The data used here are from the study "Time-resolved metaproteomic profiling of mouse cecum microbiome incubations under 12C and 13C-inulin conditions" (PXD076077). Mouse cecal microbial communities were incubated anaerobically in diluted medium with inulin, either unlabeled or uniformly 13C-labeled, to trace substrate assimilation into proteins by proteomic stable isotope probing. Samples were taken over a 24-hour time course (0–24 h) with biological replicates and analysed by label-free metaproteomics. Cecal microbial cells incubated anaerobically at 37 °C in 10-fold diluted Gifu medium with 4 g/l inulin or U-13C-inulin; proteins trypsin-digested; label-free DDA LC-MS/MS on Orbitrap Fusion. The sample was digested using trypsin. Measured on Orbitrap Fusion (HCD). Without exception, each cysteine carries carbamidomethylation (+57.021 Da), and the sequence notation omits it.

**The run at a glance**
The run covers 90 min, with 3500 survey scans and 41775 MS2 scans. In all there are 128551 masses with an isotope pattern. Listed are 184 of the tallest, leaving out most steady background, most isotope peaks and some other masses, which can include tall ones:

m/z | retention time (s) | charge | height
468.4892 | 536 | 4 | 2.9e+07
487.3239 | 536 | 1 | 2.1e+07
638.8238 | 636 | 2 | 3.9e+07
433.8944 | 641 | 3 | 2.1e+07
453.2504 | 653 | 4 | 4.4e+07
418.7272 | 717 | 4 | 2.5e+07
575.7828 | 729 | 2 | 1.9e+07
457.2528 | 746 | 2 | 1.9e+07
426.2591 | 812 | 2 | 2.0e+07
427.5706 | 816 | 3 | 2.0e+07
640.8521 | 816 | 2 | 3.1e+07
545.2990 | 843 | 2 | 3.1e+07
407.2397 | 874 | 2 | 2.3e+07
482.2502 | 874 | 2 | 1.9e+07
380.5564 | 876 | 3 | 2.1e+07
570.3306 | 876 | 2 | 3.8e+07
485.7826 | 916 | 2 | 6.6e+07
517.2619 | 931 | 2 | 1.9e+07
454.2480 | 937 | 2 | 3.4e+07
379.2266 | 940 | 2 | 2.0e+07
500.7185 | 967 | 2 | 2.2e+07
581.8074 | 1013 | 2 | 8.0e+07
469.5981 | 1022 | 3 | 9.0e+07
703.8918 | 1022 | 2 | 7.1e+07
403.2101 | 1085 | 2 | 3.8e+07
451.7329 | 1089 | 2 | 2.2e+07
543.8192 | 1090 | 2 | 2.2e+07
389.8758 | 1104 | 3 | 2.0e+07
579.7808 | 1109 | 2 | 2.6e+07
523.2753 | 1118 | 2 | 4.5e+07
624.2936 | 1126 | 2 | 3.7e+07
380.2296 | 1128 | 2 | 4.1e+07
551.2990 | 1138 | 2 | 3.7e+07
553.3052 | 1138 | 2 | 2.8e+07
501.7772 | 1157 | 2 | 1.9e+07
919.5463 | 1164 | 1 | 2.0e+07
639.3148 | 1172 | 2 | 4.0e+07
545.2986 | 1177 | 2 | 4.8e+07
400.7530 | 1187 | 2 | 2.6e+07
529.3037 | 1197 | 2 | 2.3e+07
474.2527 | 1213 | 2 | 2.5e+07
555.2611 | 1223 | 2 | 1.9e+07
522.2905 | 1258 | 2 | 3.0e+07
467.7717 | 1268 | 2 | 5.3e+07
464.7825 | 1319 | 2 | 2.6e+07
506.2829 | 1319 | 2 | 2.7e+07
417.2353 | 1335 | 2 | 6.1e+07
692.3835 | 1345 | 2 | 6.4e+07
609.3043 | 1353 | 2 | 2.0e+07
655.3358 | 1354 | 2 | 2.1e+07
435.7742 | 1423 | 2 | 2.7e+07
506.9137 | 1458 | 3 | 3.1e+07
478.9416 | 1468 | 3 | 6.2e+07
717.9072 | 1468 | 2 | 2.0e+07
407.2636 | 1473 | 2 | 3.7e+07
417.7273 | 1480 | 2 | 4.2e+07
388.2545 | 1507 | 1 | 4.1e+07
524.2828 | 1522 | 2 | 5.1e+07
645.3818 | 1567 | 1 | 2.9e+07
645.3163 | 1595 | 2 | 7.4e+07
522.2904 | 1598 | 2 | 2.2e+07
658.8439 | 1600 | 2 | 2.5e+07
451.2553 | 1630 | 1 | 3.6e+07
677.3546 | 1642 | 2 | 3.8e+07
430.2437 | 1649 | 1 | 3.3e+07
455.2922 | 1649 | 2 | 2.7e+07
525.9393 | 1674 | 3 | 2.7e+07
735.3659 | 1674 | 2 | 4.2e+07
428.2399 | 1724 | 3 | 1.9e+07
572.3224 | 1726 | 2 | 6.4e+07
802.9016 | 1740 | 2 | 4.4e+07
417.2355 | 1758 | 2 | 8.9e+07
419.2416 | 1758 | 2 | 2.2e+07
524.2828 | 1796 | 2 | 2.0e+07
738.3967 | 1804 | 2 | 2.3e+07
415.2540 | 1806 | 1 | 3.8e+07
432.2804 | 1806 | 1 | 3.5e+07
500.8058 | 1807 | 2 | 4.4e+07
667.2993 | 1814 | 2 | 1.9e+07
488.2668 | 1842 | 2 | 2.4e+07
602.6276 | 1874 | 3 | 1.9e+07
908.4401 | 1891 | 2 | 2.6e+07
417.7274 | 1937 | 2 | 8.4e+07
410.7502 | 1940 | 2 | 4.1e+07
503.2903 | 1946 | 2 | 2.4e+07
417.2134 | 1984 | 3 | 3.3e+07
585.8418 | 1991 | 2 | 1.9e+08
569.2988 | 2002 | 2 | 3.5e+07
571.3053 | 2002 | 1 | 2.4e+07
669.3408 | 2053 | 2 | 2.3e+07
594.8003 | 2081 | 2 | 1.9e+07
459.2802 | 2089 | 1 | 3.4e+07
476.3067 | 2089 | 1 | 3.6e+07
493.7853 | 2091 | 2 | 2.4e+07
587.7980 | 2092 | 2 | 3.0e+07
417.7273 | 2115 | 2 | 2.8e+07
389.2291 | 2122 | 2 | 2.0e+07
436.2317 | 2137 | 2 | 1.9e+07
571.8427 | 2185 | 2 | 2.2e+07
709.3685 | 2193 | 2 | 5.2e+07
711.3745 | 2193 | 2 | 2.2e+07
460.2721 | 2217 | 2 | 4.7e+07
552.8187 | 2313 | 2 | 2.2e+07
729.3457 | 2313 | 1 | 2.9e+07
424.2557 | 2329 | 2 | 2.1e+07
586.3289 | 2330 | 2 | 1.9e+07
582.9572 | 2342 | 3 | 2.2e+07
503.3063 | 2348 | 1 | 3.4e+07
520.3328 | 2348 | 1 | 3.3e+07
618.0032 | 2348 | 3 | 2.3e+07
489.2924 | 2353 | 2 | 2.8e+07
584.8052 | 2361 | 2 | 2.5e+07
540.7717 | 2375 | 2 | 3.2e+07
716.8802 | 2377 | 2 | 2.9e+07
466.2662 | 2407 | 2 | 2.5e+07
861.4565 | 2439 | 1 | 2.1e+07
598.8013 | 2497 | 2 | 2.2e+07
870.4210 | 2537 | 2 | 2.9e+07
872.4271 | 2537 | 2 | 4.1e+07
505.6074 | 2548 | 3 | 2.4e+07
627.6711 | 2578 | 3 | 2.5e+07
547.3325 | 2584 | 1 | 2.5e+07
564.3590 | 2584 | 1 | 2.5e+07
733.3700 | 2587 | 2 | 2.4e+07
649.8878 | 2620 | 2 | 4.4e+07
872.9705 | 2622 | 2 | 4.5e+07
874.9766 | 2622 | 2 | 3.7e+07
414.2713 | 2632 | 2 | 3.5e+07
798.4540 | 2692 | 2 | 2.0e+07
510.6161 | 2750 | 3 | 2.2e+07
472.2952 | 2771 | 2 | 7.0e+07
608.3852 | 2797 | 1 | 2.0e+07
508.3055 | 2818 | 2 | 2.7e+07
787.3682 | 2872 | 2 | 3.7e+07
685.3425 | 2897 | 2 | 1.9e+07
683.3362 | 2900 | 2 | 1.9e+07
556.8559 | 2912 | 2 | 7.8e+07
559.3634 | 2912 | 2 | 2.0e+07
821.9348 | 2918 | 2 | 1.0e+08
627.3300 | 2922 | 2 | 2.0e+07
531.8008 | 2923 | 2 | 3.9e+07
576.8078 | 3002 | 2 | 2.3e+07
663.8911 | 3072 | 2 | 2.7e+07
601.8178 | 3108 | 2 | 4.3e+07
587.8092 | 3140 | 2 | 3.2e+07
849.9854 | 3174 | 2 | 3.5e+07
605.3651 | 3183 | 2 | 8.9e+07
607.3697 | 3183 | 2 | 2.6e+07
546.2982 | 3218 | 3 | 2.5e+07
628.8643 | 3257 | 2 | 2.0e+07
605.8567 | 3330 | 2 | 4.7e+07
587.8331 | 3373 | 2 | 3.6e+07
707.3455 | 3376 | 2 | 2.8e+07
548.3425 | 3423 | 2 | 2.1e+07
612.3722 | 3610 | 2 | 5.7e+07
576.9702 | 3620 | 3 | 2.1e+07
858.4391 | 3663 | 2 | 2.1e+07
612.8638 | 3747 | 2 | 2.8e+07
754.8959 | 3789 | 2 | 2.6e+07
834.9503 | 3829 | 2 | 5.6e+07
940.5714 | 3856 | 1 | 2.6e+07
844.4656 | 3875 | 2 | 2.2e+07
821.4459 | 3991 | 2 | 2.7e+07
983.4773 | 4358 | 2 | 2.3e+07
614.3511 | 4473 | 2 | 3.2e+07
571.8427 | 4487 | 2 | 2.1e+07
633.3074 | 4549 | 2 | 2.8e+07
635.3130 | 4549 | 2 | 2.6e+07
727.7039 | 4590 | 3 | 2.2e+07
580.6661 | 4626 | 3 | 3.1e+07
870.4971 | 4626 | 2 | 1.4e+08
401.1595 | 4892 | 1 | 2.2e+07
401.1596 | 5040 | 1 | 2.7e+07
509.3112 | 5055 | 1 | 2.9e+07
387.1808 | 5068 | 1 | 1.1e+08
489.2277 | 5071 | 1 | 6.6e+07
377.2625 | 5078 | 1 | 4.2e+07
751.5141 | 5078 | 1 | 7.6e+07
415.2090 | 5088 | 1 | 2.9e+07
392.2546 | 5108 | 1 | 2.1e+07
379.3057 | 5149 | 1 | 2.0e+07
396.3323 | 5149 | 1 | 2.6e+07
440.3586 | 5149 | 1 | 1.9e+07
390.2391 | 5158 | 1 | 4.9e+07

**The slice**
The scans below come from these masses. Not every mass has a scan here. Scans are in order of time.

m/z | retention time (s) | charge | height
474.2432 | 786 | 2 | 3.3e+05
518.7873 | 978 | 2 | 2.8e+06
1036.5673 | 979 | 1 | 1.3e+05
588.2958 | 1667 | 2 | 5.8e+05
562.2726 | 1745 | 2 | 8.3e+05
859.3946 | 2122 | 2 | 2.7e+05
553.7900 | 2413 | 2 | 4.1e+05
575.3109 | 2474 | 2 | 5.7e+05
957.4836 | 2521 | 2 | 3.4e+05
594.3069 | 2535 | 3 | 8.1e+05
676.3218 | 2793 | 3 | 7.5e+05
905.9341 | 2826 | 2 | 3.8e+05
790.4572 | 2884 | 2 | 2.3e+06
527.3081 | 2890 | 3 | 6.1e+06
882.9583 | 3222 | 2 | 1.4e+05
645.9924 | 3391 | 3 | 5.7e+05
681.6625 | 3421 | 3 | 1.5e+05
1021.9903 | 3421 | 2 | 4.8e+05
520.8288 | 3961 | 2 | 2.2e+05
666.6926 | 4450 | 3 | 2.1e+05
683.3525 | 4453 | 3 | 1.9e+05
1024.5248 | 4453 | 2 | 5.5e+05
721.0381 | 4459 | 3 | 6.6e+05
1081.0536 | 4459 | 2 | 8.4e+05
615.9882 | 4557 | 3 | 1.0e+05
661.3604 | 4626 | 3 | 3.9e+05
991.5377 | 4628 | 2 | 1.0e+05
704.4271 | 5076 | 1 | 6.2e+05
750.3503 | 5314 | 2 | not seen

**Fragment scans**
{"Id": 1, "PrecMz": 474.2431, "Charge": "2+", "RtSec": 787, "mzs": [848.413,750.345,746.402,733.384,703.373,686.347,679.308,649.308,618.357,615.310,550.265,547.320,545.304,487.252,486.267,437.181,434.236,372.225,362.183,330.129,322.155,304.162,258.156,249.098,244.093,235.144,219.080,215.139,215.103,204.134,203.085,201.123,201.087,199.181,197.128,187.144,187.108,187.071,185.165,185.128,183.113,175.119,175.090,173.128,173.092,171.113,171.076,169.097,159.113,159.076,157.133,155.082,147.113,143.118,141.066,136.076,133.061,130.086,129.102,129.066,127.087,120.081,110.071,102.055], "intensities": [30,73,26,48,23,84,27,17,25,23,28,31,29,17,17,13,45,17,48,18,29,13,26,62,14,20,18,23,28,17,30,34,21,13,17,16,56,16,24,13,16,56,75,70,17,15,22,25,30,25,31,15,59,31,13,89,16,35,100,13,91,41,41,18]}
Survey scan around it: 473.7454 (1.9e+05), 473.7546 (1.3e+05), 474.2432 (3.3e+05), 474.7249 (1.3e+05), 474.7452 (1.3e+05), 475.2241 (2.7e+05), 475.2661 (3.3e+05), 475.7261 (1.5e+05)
Matched peaks:
175.119 → y1
187.108 → a2
215.103 → b2
258.156 → y2-H2O
330.129 → b3
434.236 → y4
547.320 → y5
618.357 → y6
733.384 → y7
848.413 → y8
Leading candidate: VDDALSATR (secure)

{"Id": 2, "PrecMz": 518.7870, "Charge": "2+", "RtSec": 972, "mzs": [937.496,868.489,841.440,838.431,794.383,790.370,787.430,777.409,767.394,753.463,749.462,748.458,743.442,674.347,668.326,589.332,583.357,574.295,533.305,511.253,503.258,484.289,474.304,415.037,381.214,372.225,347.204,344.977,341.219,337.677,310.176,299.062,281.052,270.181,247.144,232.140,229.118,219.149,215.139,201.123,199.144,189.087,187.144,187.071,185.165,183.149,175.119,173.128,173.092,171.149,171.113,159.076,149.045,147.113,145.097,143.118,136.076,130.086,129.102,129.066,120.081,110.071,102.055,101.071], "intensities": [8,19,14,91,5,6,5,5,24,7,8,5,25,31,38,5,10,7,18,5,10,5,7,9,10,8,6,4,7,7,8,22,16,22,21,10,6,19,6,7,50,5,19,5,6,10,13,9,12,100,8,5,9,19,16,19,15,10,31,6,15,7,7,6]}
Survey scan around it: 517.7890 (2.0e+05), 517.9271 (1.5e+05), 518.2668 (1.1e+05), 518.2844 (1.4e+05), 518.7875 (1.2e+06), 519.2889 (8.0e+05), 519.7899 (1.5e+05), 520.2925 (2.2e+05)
Matched peaks:
102.055 → immonium E
129.102 → y1-H2O
130.086 → y1-NH3
136.076 → immonium Y
143.118 → int. VA-CO
147.113 → y1
159.076 → int. GT
171.113 → int. VA
171.149 → a2
199.144 → b2
270.181 → b3
310.176 → y2
381.214 → y3
668.326 → y6
767.394 → y7
838.431 → y8
937.496 → y9
Leading candidate: VVAVGTEAYK (secure)

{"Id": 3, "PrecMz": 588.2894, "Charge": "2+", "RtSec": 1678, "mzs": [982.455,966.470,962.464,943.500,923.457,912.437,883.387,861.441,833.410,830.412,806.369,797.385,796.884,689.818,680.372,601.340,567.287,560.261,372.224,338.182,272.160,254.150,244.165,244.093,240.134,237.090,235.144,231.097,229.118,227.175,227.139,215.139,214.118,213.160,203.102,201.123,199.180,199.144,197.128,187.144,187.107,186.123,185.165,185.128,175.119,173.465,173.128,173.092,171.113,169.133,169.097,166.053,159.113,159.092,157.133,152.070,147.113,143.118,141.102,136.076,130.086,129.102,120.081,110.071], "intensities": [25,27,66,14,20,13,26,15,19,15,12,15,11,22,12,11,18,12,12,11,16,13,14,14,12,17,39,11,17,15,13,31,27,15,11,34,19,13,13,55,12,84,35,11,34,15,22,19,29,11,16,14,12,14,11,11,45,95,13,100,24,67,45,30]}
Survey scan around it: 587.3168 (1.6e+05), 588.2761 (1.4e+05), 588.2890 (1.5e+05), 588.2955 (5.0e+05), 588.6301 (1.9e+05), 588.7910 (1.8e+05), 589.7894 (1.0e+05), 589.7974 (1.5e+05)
Matched peaks:
129.102 → y1-H2O
130.086 → y1-NH3
147.113 → y1
186.123 → a2
201.123 → y2-NH3
214.118 → b2
806.369 → y7
962.464 → y9
Leading candidate: NVGVDNIDMAK (probable)

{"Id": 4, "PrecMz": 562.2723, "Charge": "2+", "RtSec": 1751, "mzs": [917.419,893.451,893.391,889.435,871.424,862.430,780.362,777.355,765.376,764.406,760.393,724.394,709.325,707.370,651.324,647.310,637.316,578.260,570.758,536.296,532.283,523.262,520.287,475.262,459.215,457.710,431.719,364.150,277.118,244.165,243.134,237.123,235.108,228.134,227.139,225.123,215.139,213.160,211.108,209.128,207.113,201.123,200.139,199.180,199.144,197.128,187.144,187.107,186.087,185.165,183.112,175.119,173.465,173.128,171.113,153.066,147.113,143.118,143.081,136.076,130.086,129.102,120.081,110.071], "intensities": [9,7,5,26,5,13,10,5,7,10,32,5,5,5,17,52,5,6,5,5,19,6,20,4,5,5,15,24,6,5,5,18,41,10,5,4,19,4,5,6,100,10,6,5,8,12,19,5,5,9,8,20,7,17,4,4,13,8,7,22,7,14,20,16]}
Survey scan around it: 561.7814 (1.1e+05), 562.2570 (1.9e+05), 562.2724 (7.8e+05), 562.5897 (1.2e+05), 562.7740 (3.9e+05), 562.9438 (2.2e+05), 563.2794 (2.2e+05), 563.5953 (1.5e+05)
Matched peaks:
120.081 → immonium F
175.119 → y1
207.113 → a2
215.139 → int. EL-CO
225.123 → int. EL-H2O
235.108 → b2
243.134 → int. EL
277.118 → int. FE
364.150 → b3
475.262 → y4
532.283 → y5
647.310 → y6
760.393 → y7
871.424 → y8-H2O
889.435 → y8
Leading candidate: SFELN[Deamidated]GSNVR (secure)

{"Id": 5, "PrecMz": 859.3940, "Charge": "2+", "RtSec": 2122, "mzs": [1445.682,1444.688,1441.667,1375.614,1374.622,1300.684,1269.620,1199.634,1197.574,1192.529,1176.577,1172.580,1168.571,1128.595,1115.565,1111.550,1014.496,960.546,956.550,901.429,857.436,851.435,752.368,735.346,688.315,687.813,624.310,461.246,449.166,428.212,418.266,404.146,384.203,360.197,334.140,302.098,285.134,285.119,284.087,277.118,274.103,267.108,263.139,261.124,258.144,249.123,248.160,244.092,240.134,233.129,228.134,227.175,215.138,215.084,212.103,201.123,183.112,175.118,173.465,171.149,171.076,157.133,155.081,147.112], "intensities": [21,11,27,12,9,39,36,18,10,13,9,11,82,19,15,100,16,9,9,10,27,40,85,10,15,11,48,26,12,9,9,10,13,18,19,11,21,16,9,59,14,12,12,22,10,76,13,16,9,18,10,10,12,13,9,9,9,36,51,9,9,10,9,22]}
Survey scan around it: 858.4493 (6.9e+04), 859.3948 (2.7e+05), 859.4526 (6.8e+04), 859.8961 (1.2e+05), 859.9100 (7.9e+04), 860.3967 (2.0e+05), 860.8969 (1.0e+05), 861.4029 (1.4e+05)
Matched peaks:
155.081 → int. GP
175.118 → y1
228.134 → int. VQ
233.129 → int. PY-CO
249.123 → a2
261.124 → int. PY
263.139 → int. YV
274.103 → int. GDT
277.118 → b2
284.087 → int. EGD-H2O
302.098 → int. EGD
334.140 → b3
360.197 → y3
449.166 → b4
461.246 → y4
624.310 → y5
735.346 → y6-NH3
752.368 → y6
851.435 → y7
1014.496 → y8
1111.550 → y9
1168.571 → y10
1269.620 → y11
1441.667 → y13
Leading candidate: FEGDTGPYVQYTNAR (secure)

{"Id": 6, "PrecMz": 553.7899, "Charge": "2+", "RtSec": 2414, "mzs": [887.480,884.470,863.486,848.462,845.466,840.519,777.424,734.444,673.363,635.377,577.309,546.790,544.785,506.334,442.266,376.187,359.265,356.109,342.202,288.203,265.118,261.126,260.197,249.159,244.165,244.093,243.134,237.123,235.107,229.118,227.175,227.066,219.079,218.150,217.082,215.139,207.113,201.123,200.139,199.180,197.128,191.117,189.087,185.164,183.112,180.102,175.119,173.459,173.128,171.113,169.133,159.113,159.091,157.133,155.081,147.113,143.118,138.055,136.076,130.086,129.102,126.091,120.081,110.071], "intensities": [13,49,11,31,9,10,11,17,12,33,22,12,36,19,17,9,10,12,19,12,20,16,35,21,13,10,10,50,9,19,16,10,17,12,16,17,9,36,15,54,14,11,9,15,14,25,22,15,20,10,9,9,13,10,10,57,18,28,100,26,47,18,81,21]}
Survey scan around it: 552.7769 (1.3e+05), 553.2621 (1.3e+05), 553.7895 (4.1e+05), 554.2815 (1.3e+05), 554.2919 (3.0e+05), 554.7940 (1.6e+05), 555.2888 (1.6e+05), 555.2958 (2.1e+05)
Matched peaks:
120.081 → immonium F
129.102 → y1-H2O
130.086 → y1-NH3
147.113 → y1
227.066 → b2-NH3
244.093 → b2
260.197 → y2
356.109 → b3-NH3
359.265 → y3
376.187 → int. VEF
506.334 → y4
544.785 → precursor-H2O++
635.377 → y5
734.444 → y6
863.486 → y7
Leading candidate: QDEVEFVIK (secure)

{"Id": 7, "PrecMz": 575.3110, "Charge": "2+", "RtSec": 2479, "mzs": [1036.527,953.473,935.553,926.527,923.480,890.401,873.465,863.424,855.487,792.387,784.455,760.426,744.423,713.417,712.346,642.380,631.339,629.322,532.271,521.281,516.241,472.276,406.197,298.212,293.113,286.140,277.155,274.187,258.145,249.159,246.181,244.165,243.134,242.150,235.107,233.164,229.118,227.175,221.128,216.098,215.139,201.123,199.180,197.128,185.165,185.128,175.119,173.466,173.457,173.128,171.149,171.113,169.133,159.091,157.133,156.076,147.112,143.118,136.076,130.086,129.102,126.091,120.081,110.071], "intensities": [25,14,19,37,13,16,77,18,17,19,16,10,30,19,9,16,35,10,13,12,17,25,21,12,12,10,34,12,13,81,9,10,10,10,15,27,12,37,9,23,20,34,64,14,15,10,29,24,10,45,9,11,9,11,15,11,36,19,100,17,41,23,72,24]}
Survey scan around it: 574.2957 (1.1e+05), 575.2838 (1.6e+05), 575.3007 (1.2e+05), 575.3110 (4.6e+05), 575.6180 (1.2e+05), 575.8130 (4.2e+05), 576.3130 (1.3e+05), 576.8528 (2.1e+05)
Matched peaks:
136.076 → immonium Y
175.119 → y1
249.159 → a2
274.187 → y2
277.155 → b2
406.197 → b3
532.271 → y4
631.339 → y5
744.423 → y6
873.465 → y7
1036.527 → y8
Leading candidate: IYEIVEEVR (secure)

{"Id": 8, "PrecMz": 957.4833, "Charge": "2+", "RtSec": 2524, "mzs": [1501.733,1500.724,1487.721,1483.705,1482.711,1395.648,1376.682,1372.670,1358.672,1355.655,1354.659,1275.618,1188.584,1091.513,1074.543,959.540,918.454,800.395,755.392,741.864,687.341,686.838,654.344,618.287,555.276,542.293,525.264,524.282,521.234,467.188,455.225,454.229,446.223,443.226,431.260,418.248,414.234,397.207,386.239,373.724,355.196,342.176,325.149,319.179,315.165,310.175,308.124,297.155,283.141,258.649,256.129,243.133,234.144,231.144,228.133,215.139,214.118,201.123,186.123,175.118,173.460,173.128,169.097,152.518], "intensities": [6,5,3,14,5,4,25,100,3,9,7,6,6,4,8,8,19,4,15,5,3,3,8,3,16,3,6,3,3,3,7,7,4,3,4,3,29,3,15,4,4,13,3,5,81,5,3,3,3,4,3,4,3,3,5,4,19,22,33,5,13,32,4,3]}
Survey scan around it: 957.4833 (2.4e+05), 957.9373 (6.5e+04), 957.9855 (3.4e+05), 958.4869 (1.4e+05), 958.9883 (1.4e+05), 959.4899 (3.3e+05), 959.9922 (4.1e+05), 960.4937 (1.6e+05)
Matched peaks:
173.128 → a2
186.123 → int. NV-CO
201.123 → b2
214.118 → int. NV
228.133 → int. IN
297.155 → b3-H2O
308.124 → int. GSY
310.175 → y2
315.165 → b3
342.176 → int. NVQ
386.239 → a4
397.207 → y3
414.234 → b4
454.229 → y4
455.225 → int. PSNGV
524.282 → b5-H2O
525.264 → b5-NH3
542.293 → b5
555.276 → y5
618.287 → int. PSNGVY
654.344 → y6
686.838 → y13++
687.341 → y13++ isotope
741.864 → y14-H2O++
755.392 → y7
800.395 → y15++
918.454 → y8
1074.543 → y10
1188.584 → y11
1275.618 → y12
1354.659 → y13-H2O
1355.655 → y13-NH3
1372.670 → y13
1482.711 → y14-H2O
1483.705 → y14-NH3
1500.724 → y14
1501.733 → y14 isotope
Leading candidate: SINVQPSNGVYTVTGSYK (secure)

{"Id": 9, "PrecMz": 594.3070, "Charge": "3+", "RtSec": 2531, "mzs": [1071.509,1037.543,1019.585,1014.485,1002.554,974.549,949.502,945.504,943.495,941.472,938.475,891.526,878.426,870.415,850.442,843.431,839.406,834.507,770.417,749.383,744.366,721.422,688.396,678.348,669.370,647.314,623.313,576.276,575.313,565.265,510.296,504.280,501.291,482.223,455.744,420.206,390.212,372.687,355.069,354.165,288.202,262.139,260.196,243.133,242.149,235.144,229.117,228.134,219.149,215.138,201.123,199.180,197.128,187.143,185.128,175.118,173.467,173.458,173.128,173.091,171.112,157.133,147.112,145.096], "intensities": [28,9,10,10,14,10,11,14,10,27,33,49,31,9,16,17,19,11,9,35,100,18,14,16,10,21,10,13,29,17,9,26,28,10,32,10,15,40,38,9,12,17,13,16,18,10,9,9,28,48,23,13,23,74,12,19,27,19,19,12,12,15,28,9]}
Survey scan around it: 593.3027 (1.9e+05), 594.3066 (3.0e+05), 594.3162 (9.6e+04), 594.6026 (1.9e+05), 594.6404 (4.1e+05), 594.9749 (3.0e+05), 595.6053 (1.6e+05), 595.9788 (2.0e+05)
Matched peaks:
147.112 → y1
372.687 → y7++
390.212 → y3
420.206 → b8++
576.276 → y5
647.314 → y6
744.366 → y7
839.406 → b8
843.431 → y8
938.475 → b9
1037.543 → b10
Leading candidate: VGIIGHM[Oxidation]DVVPAGEGWK (probable)

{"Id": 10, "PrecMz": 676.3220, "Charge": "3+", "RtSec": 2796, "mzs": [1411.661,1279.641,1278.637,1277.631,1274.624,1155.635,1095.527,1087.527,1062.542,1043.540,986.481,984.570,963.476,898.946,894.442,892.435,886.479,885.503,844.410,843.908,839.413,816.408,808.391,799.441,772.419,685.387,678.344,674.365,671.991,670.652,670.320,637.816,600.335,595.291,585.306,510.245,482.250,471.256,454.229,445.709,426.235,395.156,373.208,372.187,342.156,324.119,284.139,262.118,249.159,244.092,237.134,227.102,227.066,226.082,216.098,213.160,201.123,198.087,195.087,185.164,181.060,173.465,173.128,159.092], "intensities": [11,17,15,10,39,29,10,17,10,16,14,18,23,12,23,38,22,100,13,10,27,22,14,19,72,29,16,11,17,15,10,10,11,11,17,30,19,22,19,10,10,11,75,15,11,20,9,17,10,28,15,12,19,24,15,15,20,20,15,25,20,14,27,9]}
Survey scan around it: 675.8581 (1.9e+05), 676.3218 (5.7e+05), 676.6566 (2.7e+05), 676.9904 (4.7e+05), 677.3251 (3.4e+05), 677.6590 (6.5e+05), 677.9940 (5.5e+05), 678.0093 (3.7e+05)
Matched peaks:
216.098 → a2
226.082 → b2-H2O
227.066 → b2-NH3
244.092 → b2
324.119 → b3-NH3
342.156 → int. FGH
373.208 → y3
395.156 → b4-NH3
454.229 → int. ENLP
510.245 → int. PAFGH
595.291 → y16+++
600.335 → y5
637.816 → y11++
670.320 → precursor-H2O+++
670.652 → precursor-NH3+++
808.391 → y14++
816.408 → y7
843.908 → y15++
844.410 → y15++ isotope
892.435 → y16++
963.476 → y8
1062.542 → y9
1274.624 → y11
Leading candidate: QDPAFGHPDVFSENLPEK (secure)

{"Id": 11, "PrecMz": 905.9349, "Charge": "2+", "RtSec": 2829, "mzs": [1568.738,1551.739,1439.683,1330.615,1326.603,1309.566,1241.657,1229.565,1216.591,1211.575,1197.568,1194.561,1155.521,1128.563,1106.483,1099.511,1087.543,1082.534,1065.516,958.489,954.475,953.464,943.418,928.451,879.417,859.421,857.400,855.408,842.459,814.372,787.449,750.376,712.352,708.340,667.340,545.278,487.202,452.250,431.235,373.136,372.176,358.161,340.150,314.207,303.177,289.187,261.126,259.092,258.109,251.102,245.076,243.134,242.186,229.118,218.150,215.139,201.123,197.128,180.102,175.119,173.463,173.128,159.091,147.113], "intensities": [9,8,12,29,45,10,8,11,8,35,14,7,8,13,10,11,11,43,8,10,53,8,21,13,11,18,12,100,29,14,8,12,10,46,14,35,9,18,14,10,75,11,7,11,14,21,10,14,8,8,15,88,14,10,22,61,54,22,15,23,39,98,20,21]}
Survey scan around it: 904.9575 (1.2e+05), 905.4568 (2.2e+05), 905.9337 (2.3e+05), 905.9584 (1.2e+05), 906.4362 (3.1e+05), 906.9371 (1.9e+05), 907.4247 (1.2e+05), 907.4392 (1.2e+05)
Matched peaks:
175.119 → y1
201.123 → int. ID-CO
215.139 → a2
229.118 → int. ID
243.134 → b2
245.076 → int. DE
258.109 → int. EQ
259.092 → int. EE
303.177 → y2
340.150 → int. EID-H2O
358.161 → int. EID
372.176 → b3
373.136 → int. DEQ
431.235 → y3
487.202 → int. EEID
545.278 → y4
708.340 → y5
855.408 → y6
954.475 → y7
1065.516 → y8-NH3
1082.534 → y8
1194.561 → y9-NH3
1211.575 → y9
1309.566 → y10-NH3
1326.603 → y10
1439.683 → y11
1568.738 → y12
Leading candidate: LEEIDEQVFYNQQR (secure)

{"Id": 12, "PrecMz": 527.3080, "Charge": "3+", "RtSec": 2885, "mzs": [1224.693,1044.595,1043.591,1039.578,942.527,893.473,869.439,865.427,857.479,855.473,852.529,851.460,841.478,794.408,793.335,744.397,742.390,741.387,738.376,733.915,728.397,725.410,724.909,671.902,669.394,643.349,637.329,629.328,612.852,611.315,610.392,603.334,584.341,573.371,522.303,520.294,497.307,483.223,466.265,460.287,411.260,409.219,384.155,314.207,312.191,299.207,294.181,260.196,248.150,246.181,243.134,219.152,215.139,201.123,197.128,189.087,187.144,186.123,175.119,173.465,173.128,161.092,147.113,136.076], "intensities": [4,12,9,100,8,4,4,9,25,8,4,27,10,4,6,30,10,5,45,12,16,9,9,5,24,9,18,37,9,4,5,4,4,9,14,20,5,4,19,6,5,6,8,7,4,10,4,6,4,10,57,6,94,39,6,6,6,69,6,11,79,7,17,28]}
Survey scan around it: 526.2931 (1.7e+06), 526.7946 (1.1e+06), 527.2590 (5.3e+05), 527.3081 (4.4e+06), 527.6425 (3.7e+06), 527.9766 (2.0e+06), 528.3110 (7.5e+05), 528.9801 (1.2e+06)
Matched peaks:
136.076 → immonium Y
147.113 → y1
186.123 → int. GK
215.139 → a2
243.134 → b2
246.181 → y2
294.181 → int. PTL-H2O
299.207 → int. IGK
312.191 → int. PTL
314.207 → int. TLV
384.155 → int. YGY
411.260 → int. PTLV
466.265 → y4
483.223 → int. VYGY
520.294 → y9++
584.341 → y10++
612.852 → y11++
629.328 → y5
669.394 → y12++
724.909 → y13-H2O++
725.410 → y13-H2O++ isotope
728.397 → y6
733.915 → y13++
841.478 → y7
942.527 → y8
1039.578 → y9
1224.693 → y11
Leading candidate: LEIGKPTLVYGYVK (secure)

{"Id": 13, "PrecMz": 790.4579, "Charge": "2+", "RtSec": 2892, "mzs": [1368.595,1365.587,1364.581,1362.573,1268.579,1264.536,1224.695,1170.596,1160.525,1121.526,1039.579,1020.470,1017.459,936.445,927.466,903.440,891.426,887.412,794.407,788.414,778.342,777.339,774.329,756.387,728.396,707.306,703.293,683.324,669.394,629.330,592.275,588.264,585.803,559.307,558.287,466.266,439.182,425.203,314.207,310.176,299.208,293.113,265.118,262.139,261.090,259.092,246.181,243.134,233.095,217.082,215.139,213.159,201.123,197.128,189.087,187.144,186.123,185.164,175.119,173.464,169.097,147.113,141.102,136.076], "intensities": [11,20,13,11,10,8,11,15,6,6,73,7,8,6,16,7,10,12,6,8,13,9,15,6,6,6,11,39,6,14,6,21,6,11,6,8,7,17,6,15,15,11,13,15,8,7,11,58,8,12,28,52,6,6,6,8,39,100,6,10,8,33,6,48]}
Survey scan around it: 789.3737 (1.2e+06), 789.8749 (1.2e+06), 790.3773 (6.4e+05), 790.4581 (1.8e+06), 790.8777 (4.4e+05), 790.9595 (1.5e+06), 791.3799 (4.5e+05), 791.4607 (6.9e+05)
The same neutral mass as scan 12, in a different charge state and at about the same time. Shared peaks include that scan's y1, y2, y4, y5, y6, y9, y11 and y12++.
Matched peaks:
136.076 → immonium Y
147.113 → y1
215.139 → a2
243.134 → b2
246.181 → y2
299.208 → int. IGK
314.207 → int. TLV
466.266 → y4
629.330 → y5
669.394 → y12++
728.396 → y6
1039.579 → y9
1224.695 → y11
Leading candidate: LEIGKPTLVYGYVK (secure)

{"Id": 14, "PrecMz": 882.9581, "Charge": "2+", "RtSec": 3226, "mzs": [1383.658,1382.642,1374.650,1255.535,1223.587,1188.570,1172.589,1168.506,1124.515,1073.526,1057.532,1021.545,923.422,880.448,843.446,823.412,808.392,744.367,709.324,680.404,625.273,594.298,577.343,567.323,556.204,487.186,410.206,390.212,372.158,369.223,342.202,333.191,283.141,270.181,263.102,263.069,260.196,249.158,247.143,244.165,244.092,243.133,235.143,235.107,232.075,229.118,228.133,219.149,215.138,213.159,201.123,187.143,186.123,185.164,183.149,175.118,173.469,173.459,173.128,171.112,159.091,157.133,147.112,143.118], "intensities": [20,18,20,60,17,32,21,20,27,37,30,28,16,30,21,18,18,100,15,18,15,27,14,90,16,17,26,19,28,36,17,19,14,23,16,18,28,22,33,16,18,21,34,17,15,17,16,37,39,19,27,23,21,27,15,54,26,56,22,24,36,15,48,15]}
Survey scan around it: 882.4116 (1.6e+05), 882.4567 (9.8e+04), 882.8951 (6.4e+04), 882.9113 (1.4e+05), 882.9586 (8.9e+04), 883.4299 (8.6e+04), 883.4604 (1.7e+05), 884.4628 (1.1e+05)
Against scan 9, this peptide measures about 16.00 Da lighter. The peaks in common include that scan's y1, y3 and y7. Moved by the same mass: scan 9's b8 to 823.412, b10 to 1021.545.
Matched peaks:
147.112 → y1
159.091 → immonium W
244.092 → int. GEG
270.181 → b3
333.191 → y2
390.212 → y3
577.343 → b6
744.367 → y7
823.412 → b8
1021.545 → b10
1057.532 → y10
1188.570 → y11
1382.642 → y13
Leading candidate: VGIIGHMDVVPAGEGWK (secure)

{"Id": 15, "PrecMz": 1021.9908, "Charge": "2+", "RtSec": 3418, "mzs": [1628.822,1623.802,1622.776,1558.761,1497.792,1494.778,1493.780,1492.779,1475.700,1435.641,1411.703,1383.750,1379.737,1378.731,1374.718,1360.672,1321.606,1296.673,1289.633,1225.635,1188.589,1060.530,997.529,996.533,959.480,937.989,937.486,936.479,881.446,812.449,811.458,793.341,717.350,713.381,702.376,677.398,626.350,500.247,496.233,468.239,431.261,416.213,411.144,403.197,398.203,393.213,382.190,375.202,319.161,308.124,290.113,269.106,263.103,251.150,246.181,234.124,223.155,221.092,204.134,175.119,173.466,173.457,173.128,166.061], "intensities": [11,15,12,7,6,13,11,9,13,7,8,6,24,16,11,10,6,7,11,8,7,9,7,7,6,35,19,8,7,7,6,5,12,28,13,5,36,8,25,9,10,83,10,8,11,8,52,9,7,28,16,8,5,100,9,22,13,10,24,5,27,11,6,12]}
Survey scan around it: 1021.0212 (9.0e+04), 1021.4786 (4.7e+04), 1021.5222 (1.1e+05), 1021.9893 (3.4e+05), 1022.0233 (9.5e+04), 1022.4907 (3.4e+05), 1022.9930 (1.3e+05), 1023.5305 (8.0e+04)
Matched peaks:
221.092 → b2
290.113 → b3-H2O
308.124 → b3
403.197 → b4-H2O
959.480 → y9
1060.530 → y10
1188.589 → y11
1289.633 → y12
1360.672 → y13
1475.700 → y14
1622.776 → y15
Leading candidate: YGSLFDATQTMVLPLDNGT (probable)

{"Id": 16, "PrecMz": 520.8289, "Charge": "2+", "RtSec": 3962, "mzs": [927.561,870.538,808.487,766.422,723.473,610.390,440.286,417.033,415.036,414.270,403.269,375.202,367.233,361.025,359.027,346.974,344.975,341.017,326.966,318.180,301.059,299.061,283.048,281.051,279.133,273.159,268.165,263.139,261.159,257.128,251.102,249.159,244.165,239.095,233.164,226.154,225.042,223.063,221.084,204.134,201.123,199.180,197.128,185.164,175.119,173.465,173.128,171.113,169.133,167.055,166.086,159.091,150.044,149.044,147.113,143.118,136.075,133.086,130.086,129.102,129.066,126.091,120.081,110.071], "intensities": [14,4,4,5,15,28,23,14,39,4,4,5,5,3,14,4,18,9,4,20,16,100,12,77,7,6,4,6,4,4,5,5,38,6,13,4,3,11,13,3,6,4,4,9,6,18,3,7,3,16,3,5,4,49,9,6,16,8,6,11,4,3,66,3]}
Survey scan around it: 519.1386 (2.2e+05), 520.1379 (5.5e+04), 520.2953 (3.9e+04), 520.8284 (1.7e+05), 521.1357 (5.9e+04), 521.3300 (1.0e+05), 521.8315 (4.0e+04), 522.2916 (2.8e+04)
Matched peaks:
120.081 → immonium F
129.102 → y1-H2O
130.086 → y1-NH3
143.118 → a2
147.113 → y1
171.113 → b2
226.154 → y2-H2O
244.165 → y2
268.165 → int. GIP
318.180 → b3
367.233 → int. GIPV
375.202 → int. GFLG
440.286 → y4
610.390 → y6
723.473 → y7
870.538 → y8
927.561 → y9
Leading candidate: LGFLGIPVPK (secure)

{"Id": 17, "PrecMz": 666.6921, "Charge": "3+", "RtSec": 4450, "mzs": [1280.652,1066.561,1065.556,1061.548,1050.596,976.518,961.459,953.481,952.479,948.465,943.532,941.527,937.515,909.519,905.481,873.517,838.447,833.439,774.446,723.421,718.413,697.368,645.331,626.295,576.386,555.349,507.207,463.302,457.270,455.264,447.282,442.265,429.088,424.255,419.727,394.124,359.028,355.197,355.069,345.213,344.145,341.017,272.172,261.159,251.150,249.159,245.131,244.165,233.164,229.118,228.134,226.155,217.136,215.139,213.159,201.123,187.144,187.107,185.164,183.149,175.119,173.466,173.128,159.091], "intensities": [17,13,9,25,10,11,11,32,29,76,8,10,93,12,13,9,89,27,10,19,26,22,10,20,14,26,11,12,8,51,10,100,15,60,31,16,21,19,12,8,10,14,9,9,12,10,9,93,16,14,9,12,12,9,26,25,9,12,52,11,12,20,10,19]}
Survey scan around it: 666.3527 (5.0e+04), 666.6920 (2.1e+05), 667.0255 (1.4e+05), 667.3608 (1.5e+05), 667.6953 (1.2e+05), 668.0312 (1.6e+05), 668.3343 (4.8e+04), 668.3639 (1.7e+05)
Matched peaks:
185.164 → a2
201.123 → int. ID-CO
213.159 → b2
226.155 → y2-H2O
229.118 → int. ID
244.165 → y2
251.150 → int. LH
344.145 → int. IDD
345.213 → y3
394.124 → int. DDY
419.727 → b7++
424.255 → y4-H2O
442.265 → y4
463.302 → b4
507.207 → int. IDDY
555.349 → y5
576.386 → b5
718.413 → y6
723.421 → b6
774.446 → b7-CH4SO
833.439 → y7
838.447 → b7
873.517 → b8-CH4SO
909.519 → a8
937.515 → b8
948.465 → y8
1050.596 → b9
1061.548 → y9
1280.652 → b11
Leading candidate: VILHLM[Oxidation]DVIDDYIPTPK (secure)

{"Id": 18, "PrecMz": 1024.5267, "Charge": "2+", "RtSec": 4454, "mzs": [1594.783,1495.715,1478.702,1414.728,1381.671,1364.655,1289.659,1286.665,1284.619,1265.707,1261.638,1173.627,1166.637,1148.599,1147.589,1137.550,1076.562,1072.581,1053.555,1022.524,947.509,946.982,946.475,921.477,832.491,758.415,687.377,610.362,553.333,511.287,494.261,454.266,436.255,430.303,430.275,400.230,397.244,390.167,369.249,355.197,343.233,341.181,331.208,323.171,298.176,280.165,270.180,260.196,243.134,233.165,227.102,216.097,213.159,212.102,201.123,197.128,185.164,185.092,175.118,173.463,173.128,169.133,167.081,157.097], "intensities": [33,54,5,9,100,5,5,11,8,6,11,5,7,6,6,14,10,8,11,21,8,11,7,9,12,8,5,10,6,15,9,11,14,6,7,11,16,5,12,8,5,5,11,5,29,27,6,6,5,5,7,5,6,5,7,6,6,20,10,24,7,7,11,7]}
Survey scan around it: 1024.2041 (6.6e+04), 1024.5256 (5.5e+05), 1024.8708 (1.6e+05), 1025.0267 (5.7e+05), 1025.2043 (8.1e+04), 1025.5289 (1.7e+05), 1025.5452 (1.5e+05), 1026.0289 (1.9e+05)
Matched peaks:
157.097 → b2
167.081 → int. PS-H2O
169.133 → int. VP-CO
173.128 → int. SI-CO
175.118 → y1
185.092 → int. PS
185.164 → int. IV-CO
197.128 → int. VP
201.123 → int. SI
212.102 → int. NP
213.159 → int. IV
280.165 → int. PSI-H2O
298.176 → int. PSI
323.171 → b4-H2O
331.208 → y3
341.181 → b4
397.244 → int. VPSI
430.275 → y4
436.255 → b5-H2O
454.266 → b5
511.287 → int. PSIVN
553.333 → b6
687.377 → y6
758.415 → y7
921.477 → y8
946.475 → y17++
946.982 → y17++ isotope
1022.524 → y9
1137.550 → y10
1284.619 → y11
1364.655 → y12-NH3
1381.671 → y12
1495.715 → y13
1594.783 → y14
Leading candidate: GVPSIVNPFDTYAQEVGVR (secure)

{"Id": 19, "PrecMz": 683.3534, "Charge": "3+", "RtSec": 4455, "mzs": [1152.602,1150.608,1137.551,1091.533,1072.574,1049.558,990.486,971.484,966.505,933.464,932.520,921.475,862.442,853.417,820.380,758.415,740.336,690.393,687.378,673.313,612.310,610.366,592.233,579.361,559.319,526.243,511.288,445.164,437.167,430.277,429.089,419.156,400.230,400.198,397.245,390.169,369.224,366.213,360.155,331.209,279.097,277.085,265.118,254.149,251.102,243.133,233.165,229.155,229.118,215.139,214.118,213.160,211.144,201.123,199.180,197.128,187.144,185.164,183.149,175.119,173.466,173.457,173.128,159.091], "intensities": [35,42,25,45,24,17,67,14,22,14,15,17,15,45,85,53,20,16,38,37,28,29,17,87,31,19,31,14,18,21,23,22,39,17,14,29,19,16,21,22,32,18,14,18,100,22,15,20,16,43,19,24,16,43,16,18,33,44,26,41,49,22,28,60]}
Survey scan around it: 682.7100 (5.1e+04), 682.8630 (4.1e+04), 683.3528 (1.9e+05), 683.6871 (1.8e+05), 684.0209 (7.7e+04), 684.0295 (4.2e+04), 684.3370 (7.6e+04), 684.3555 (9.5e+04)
Same neutral mass as scan 18, in a different charge state and at about the same time. The peaks in common include that scan's y1, y3, y4, y6, y7, y8 and y10.
Matched peaks:
175.119 → y1
254.149 → b3
331.209 → y3
430.277 → y4
559.319 → y5
687.378 → y6
758.415 → y7
921.475 → y8
1137.551 → y10
Leading candidate: GVPSIVNPFDTYAQEVGVR (probable)

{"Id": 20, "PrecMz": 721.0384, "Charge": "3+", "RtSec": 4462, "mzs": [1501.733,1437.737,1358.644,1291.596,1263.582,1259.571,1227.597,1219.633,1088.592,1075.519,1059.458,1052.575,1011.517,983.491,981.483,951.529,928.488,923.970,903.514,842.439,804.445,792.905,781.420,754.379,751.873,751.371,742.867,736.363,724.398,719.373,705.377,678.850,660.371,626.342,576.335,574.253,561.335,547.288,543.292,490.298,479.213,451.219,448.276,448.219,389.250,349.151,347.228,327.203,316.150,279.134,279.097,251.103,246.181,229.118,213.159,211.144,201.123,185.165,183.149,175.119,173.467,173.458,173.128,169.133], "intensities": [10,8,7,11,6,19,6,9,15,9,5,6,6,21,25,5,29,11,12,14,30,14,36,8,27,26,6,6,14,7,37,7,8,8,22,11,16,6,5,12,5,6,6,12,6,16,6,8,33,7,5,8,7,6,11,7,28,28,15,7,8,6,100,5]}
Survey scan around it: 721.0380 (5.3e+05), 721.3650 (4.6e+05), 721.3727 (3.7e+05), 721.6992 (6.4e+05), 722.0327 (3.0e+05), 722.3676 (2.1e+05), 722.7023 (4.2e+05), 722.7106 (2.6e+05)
Matched peaks:
175.119 → y1
185.165 → a2
213.159 → b2
327.203 → b3
349.151 → int. NSF
389.250 → y3
448.219 → int. NSFV
490.298 → y4
543.292 → b5-H2O
561.335 → y5
574.253 → int. PLSEM[Oxidation]
660.371 → b6
719.373 → y13-CH4SO++
724.398 → y6
751.371 → y13++
751.873 → y13++ isotope
781.420 → y7
928.488 → y8
1075.519 → y9
1227.597 → y11-CH4SO
1291.596 → y11
1437.737 → y13-CH4SO
1501.733 → y13
Leading candidate: VINSFVPLSEM[Oxidation]FGYATTLR (secure)

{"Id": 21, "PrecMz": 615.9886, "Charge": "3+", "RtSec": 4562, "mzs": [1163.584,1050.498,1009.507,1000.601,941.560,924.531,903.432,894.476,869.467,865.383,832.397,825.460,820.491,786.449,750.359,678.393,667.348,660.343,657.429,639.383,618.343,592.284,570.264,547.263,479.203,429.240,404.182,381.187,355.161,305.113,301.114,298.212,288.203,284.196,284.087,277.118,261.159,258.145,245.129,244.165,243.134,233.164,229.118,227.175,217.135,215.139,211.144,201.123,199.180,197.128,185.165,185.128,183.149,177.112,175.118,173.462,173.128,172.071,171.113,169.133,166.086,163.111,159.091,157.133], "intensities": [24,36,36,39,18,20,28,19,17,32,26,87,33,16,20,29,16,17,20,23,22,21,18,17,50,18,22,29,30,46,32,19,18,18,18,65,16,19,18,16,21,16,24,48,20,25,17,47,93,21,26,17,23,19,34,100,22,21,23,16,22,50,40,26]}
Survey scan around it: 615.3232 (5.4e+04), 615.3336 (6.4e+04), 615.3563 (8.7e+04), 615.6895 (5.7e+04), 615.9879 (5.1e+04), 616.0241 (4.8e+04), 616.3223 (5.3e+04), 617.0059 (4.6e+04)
Matched peaks:
172.071 → b2
175.118 → y1
277.118 → y4-NH3++
284.087 → b3-NH3
301.114 → b3
570.264 → y4
667.348 → y11++
832.397 → y6
903.432 → y7
1050.498 → y8
1163.584 → y9
Leading candidate: GNEVIGILFAYVHEER (secure)

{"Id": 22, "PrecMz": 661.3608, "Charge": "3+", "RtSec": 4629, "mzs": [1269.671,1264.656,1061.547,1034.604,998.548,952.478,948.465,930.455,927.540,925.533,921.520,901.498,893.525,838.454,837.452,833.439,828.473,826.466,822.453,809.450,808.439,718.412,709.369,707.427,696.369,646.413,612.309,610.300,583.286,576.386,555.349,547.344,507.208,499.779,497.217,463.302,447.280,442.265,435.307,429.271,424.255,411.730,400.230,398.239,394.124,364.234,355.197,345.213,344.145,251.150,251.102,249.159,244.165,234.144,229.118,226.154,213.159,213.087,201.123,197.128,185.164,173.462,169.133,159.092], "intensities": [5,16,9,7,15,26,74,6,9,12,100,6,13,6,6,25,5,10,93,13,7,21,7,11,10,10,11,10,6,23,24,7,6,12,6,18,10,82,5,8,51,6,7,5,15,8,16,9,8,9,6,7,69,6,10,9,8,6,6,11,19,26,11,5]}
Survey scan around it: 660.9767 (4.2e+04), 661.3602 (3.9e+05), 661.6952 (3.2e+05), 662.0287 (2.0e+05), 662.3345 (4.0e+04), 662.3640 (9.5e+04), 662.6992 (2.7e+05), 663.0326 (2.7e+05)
Relative to scan 17, this peptide measures about 15.99 Da lighter. Shared peaks include that scan's y2, y3, y4, y5, y6, y7, y8 and y9. Moved by the same mass, divided by the ion's charge: scan 17's b6 to 707.427, b7 to 822.453, b7++ to 411.730, b8 to 921.520, b9 to 1034.604.
Matched peaks:
185.164 → a2
201.123 → int. ID-CO
213.159 → b2
226.154 → y2-H2O
229.118 → int. ID
244.165 → y2
251.150 → int. LH
344.145 → int. IDD
345.213 → y3
364.234 → int. ILH
394.124 → int. DDY
411.730 → b7++
424.255 → y4-H2O
435.307 → a4
442.265 → y4
463.302 → b4
497.217 → int. HLMD
507.208 → int. IDDY
555.349 → y5
576.386 → b5
707.427 → b6
718.412 → y6
822.453 → b7
833.439 → y7
893.525 → a8
921.520 → b8
930.455 → y8-H2O
948.465 → y8
1034.604 → b9
1061.547 → y9
1264.656 → b11
Leading candidate: VILHLMDVIDDYIPTPK (secure)

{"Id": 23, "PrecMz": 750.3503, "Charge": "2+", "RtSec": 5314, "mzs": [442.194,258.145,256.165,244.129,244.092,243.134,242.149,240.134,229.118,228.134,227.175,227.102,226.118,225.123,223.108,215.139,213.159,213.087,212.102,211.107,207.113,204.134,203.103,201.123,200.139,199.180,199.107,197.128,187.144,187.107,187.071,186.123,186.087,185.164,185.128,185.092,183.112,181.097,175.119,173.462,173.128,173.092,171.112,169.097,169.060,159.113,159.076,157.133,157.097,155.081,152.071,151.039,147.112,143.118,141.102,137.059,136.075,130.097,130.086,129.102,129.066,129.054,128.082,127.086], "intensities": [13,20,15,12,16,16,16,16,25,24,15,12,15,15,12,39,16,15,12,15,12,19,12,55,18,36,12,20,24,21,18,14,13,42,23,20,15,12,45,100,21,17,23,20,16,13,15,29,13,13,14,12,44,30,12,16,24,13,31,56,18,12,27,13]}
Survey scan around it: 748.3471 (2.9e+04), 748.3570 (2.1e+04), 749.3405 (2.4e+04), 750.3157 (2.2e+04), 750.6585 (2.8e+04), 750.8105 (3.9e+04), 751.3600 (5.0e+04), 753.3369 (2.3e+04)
Matched peaks: no ion series assigned
Leading candidate: no peptide assigned

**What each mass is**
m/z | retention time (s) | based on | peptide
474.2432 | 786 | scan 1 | VDDALSATR
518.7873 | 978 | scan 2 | VVAVGTEAYK
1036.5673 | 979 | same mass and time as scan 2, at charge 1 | VVAVGTEAYK
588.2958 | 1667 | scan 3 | NVGVDNIDMAK
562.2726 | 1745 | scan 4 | SFELN[Deamidated]GSNVR
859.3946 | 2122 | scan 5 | FEGDTGPYVQYTNAR
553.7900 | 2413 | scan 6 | QDEVEFVIK
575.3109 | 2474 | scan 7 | IYEIVEEVR
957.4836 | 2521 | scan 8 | SINVQPSNGVYTVTGSYK
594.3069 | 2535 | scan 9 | VGIIGHM[Oxidation]DVVPAGEGWK
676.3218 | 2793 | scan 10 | QDPAFGHPDVFSENLPEK
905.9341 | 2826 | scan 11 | LEEIDEQVFYNQQR
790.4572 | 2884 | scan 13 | LEIGKPTLVYGYVK
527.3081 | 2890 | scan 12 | LEIGKPTLVYGYVK
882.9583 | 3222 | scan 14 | VGIIGHMDVVPAGEGWK
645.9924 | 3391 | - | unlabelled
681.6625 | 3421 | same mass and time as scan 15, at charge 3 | YGSLFDATQTMVLPLDNGT
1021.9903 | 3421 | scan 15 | YGSLFDATQTMVLPLDNGT
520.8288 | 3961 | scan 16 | LGFLGIPVPK
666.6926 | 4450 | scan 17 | VILHLM[Oxidation]DVIDDYIPTPK
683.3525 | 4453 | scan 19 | GVPSIVNPFDTYAQEVGVR
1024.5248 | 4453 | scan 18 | GVPSIVNPFDTYAQEVGVR
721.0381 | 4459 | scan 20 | VINSFVPLSEM[Oxidation]FGYATTLR
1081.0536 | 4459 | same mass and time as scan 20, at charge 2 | VINSFVPLSEM[Oxidation]FGYATTLR
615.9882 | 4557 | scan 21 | GNEVIGILFAYVHEER
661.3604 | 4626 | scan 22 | VILHLMDVIDDYIPTPK
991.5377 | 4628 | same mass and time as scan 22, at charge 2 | VILHLMDVIDDYIPTPK
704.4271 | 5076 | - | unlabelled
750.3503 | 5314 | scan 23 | unlabelled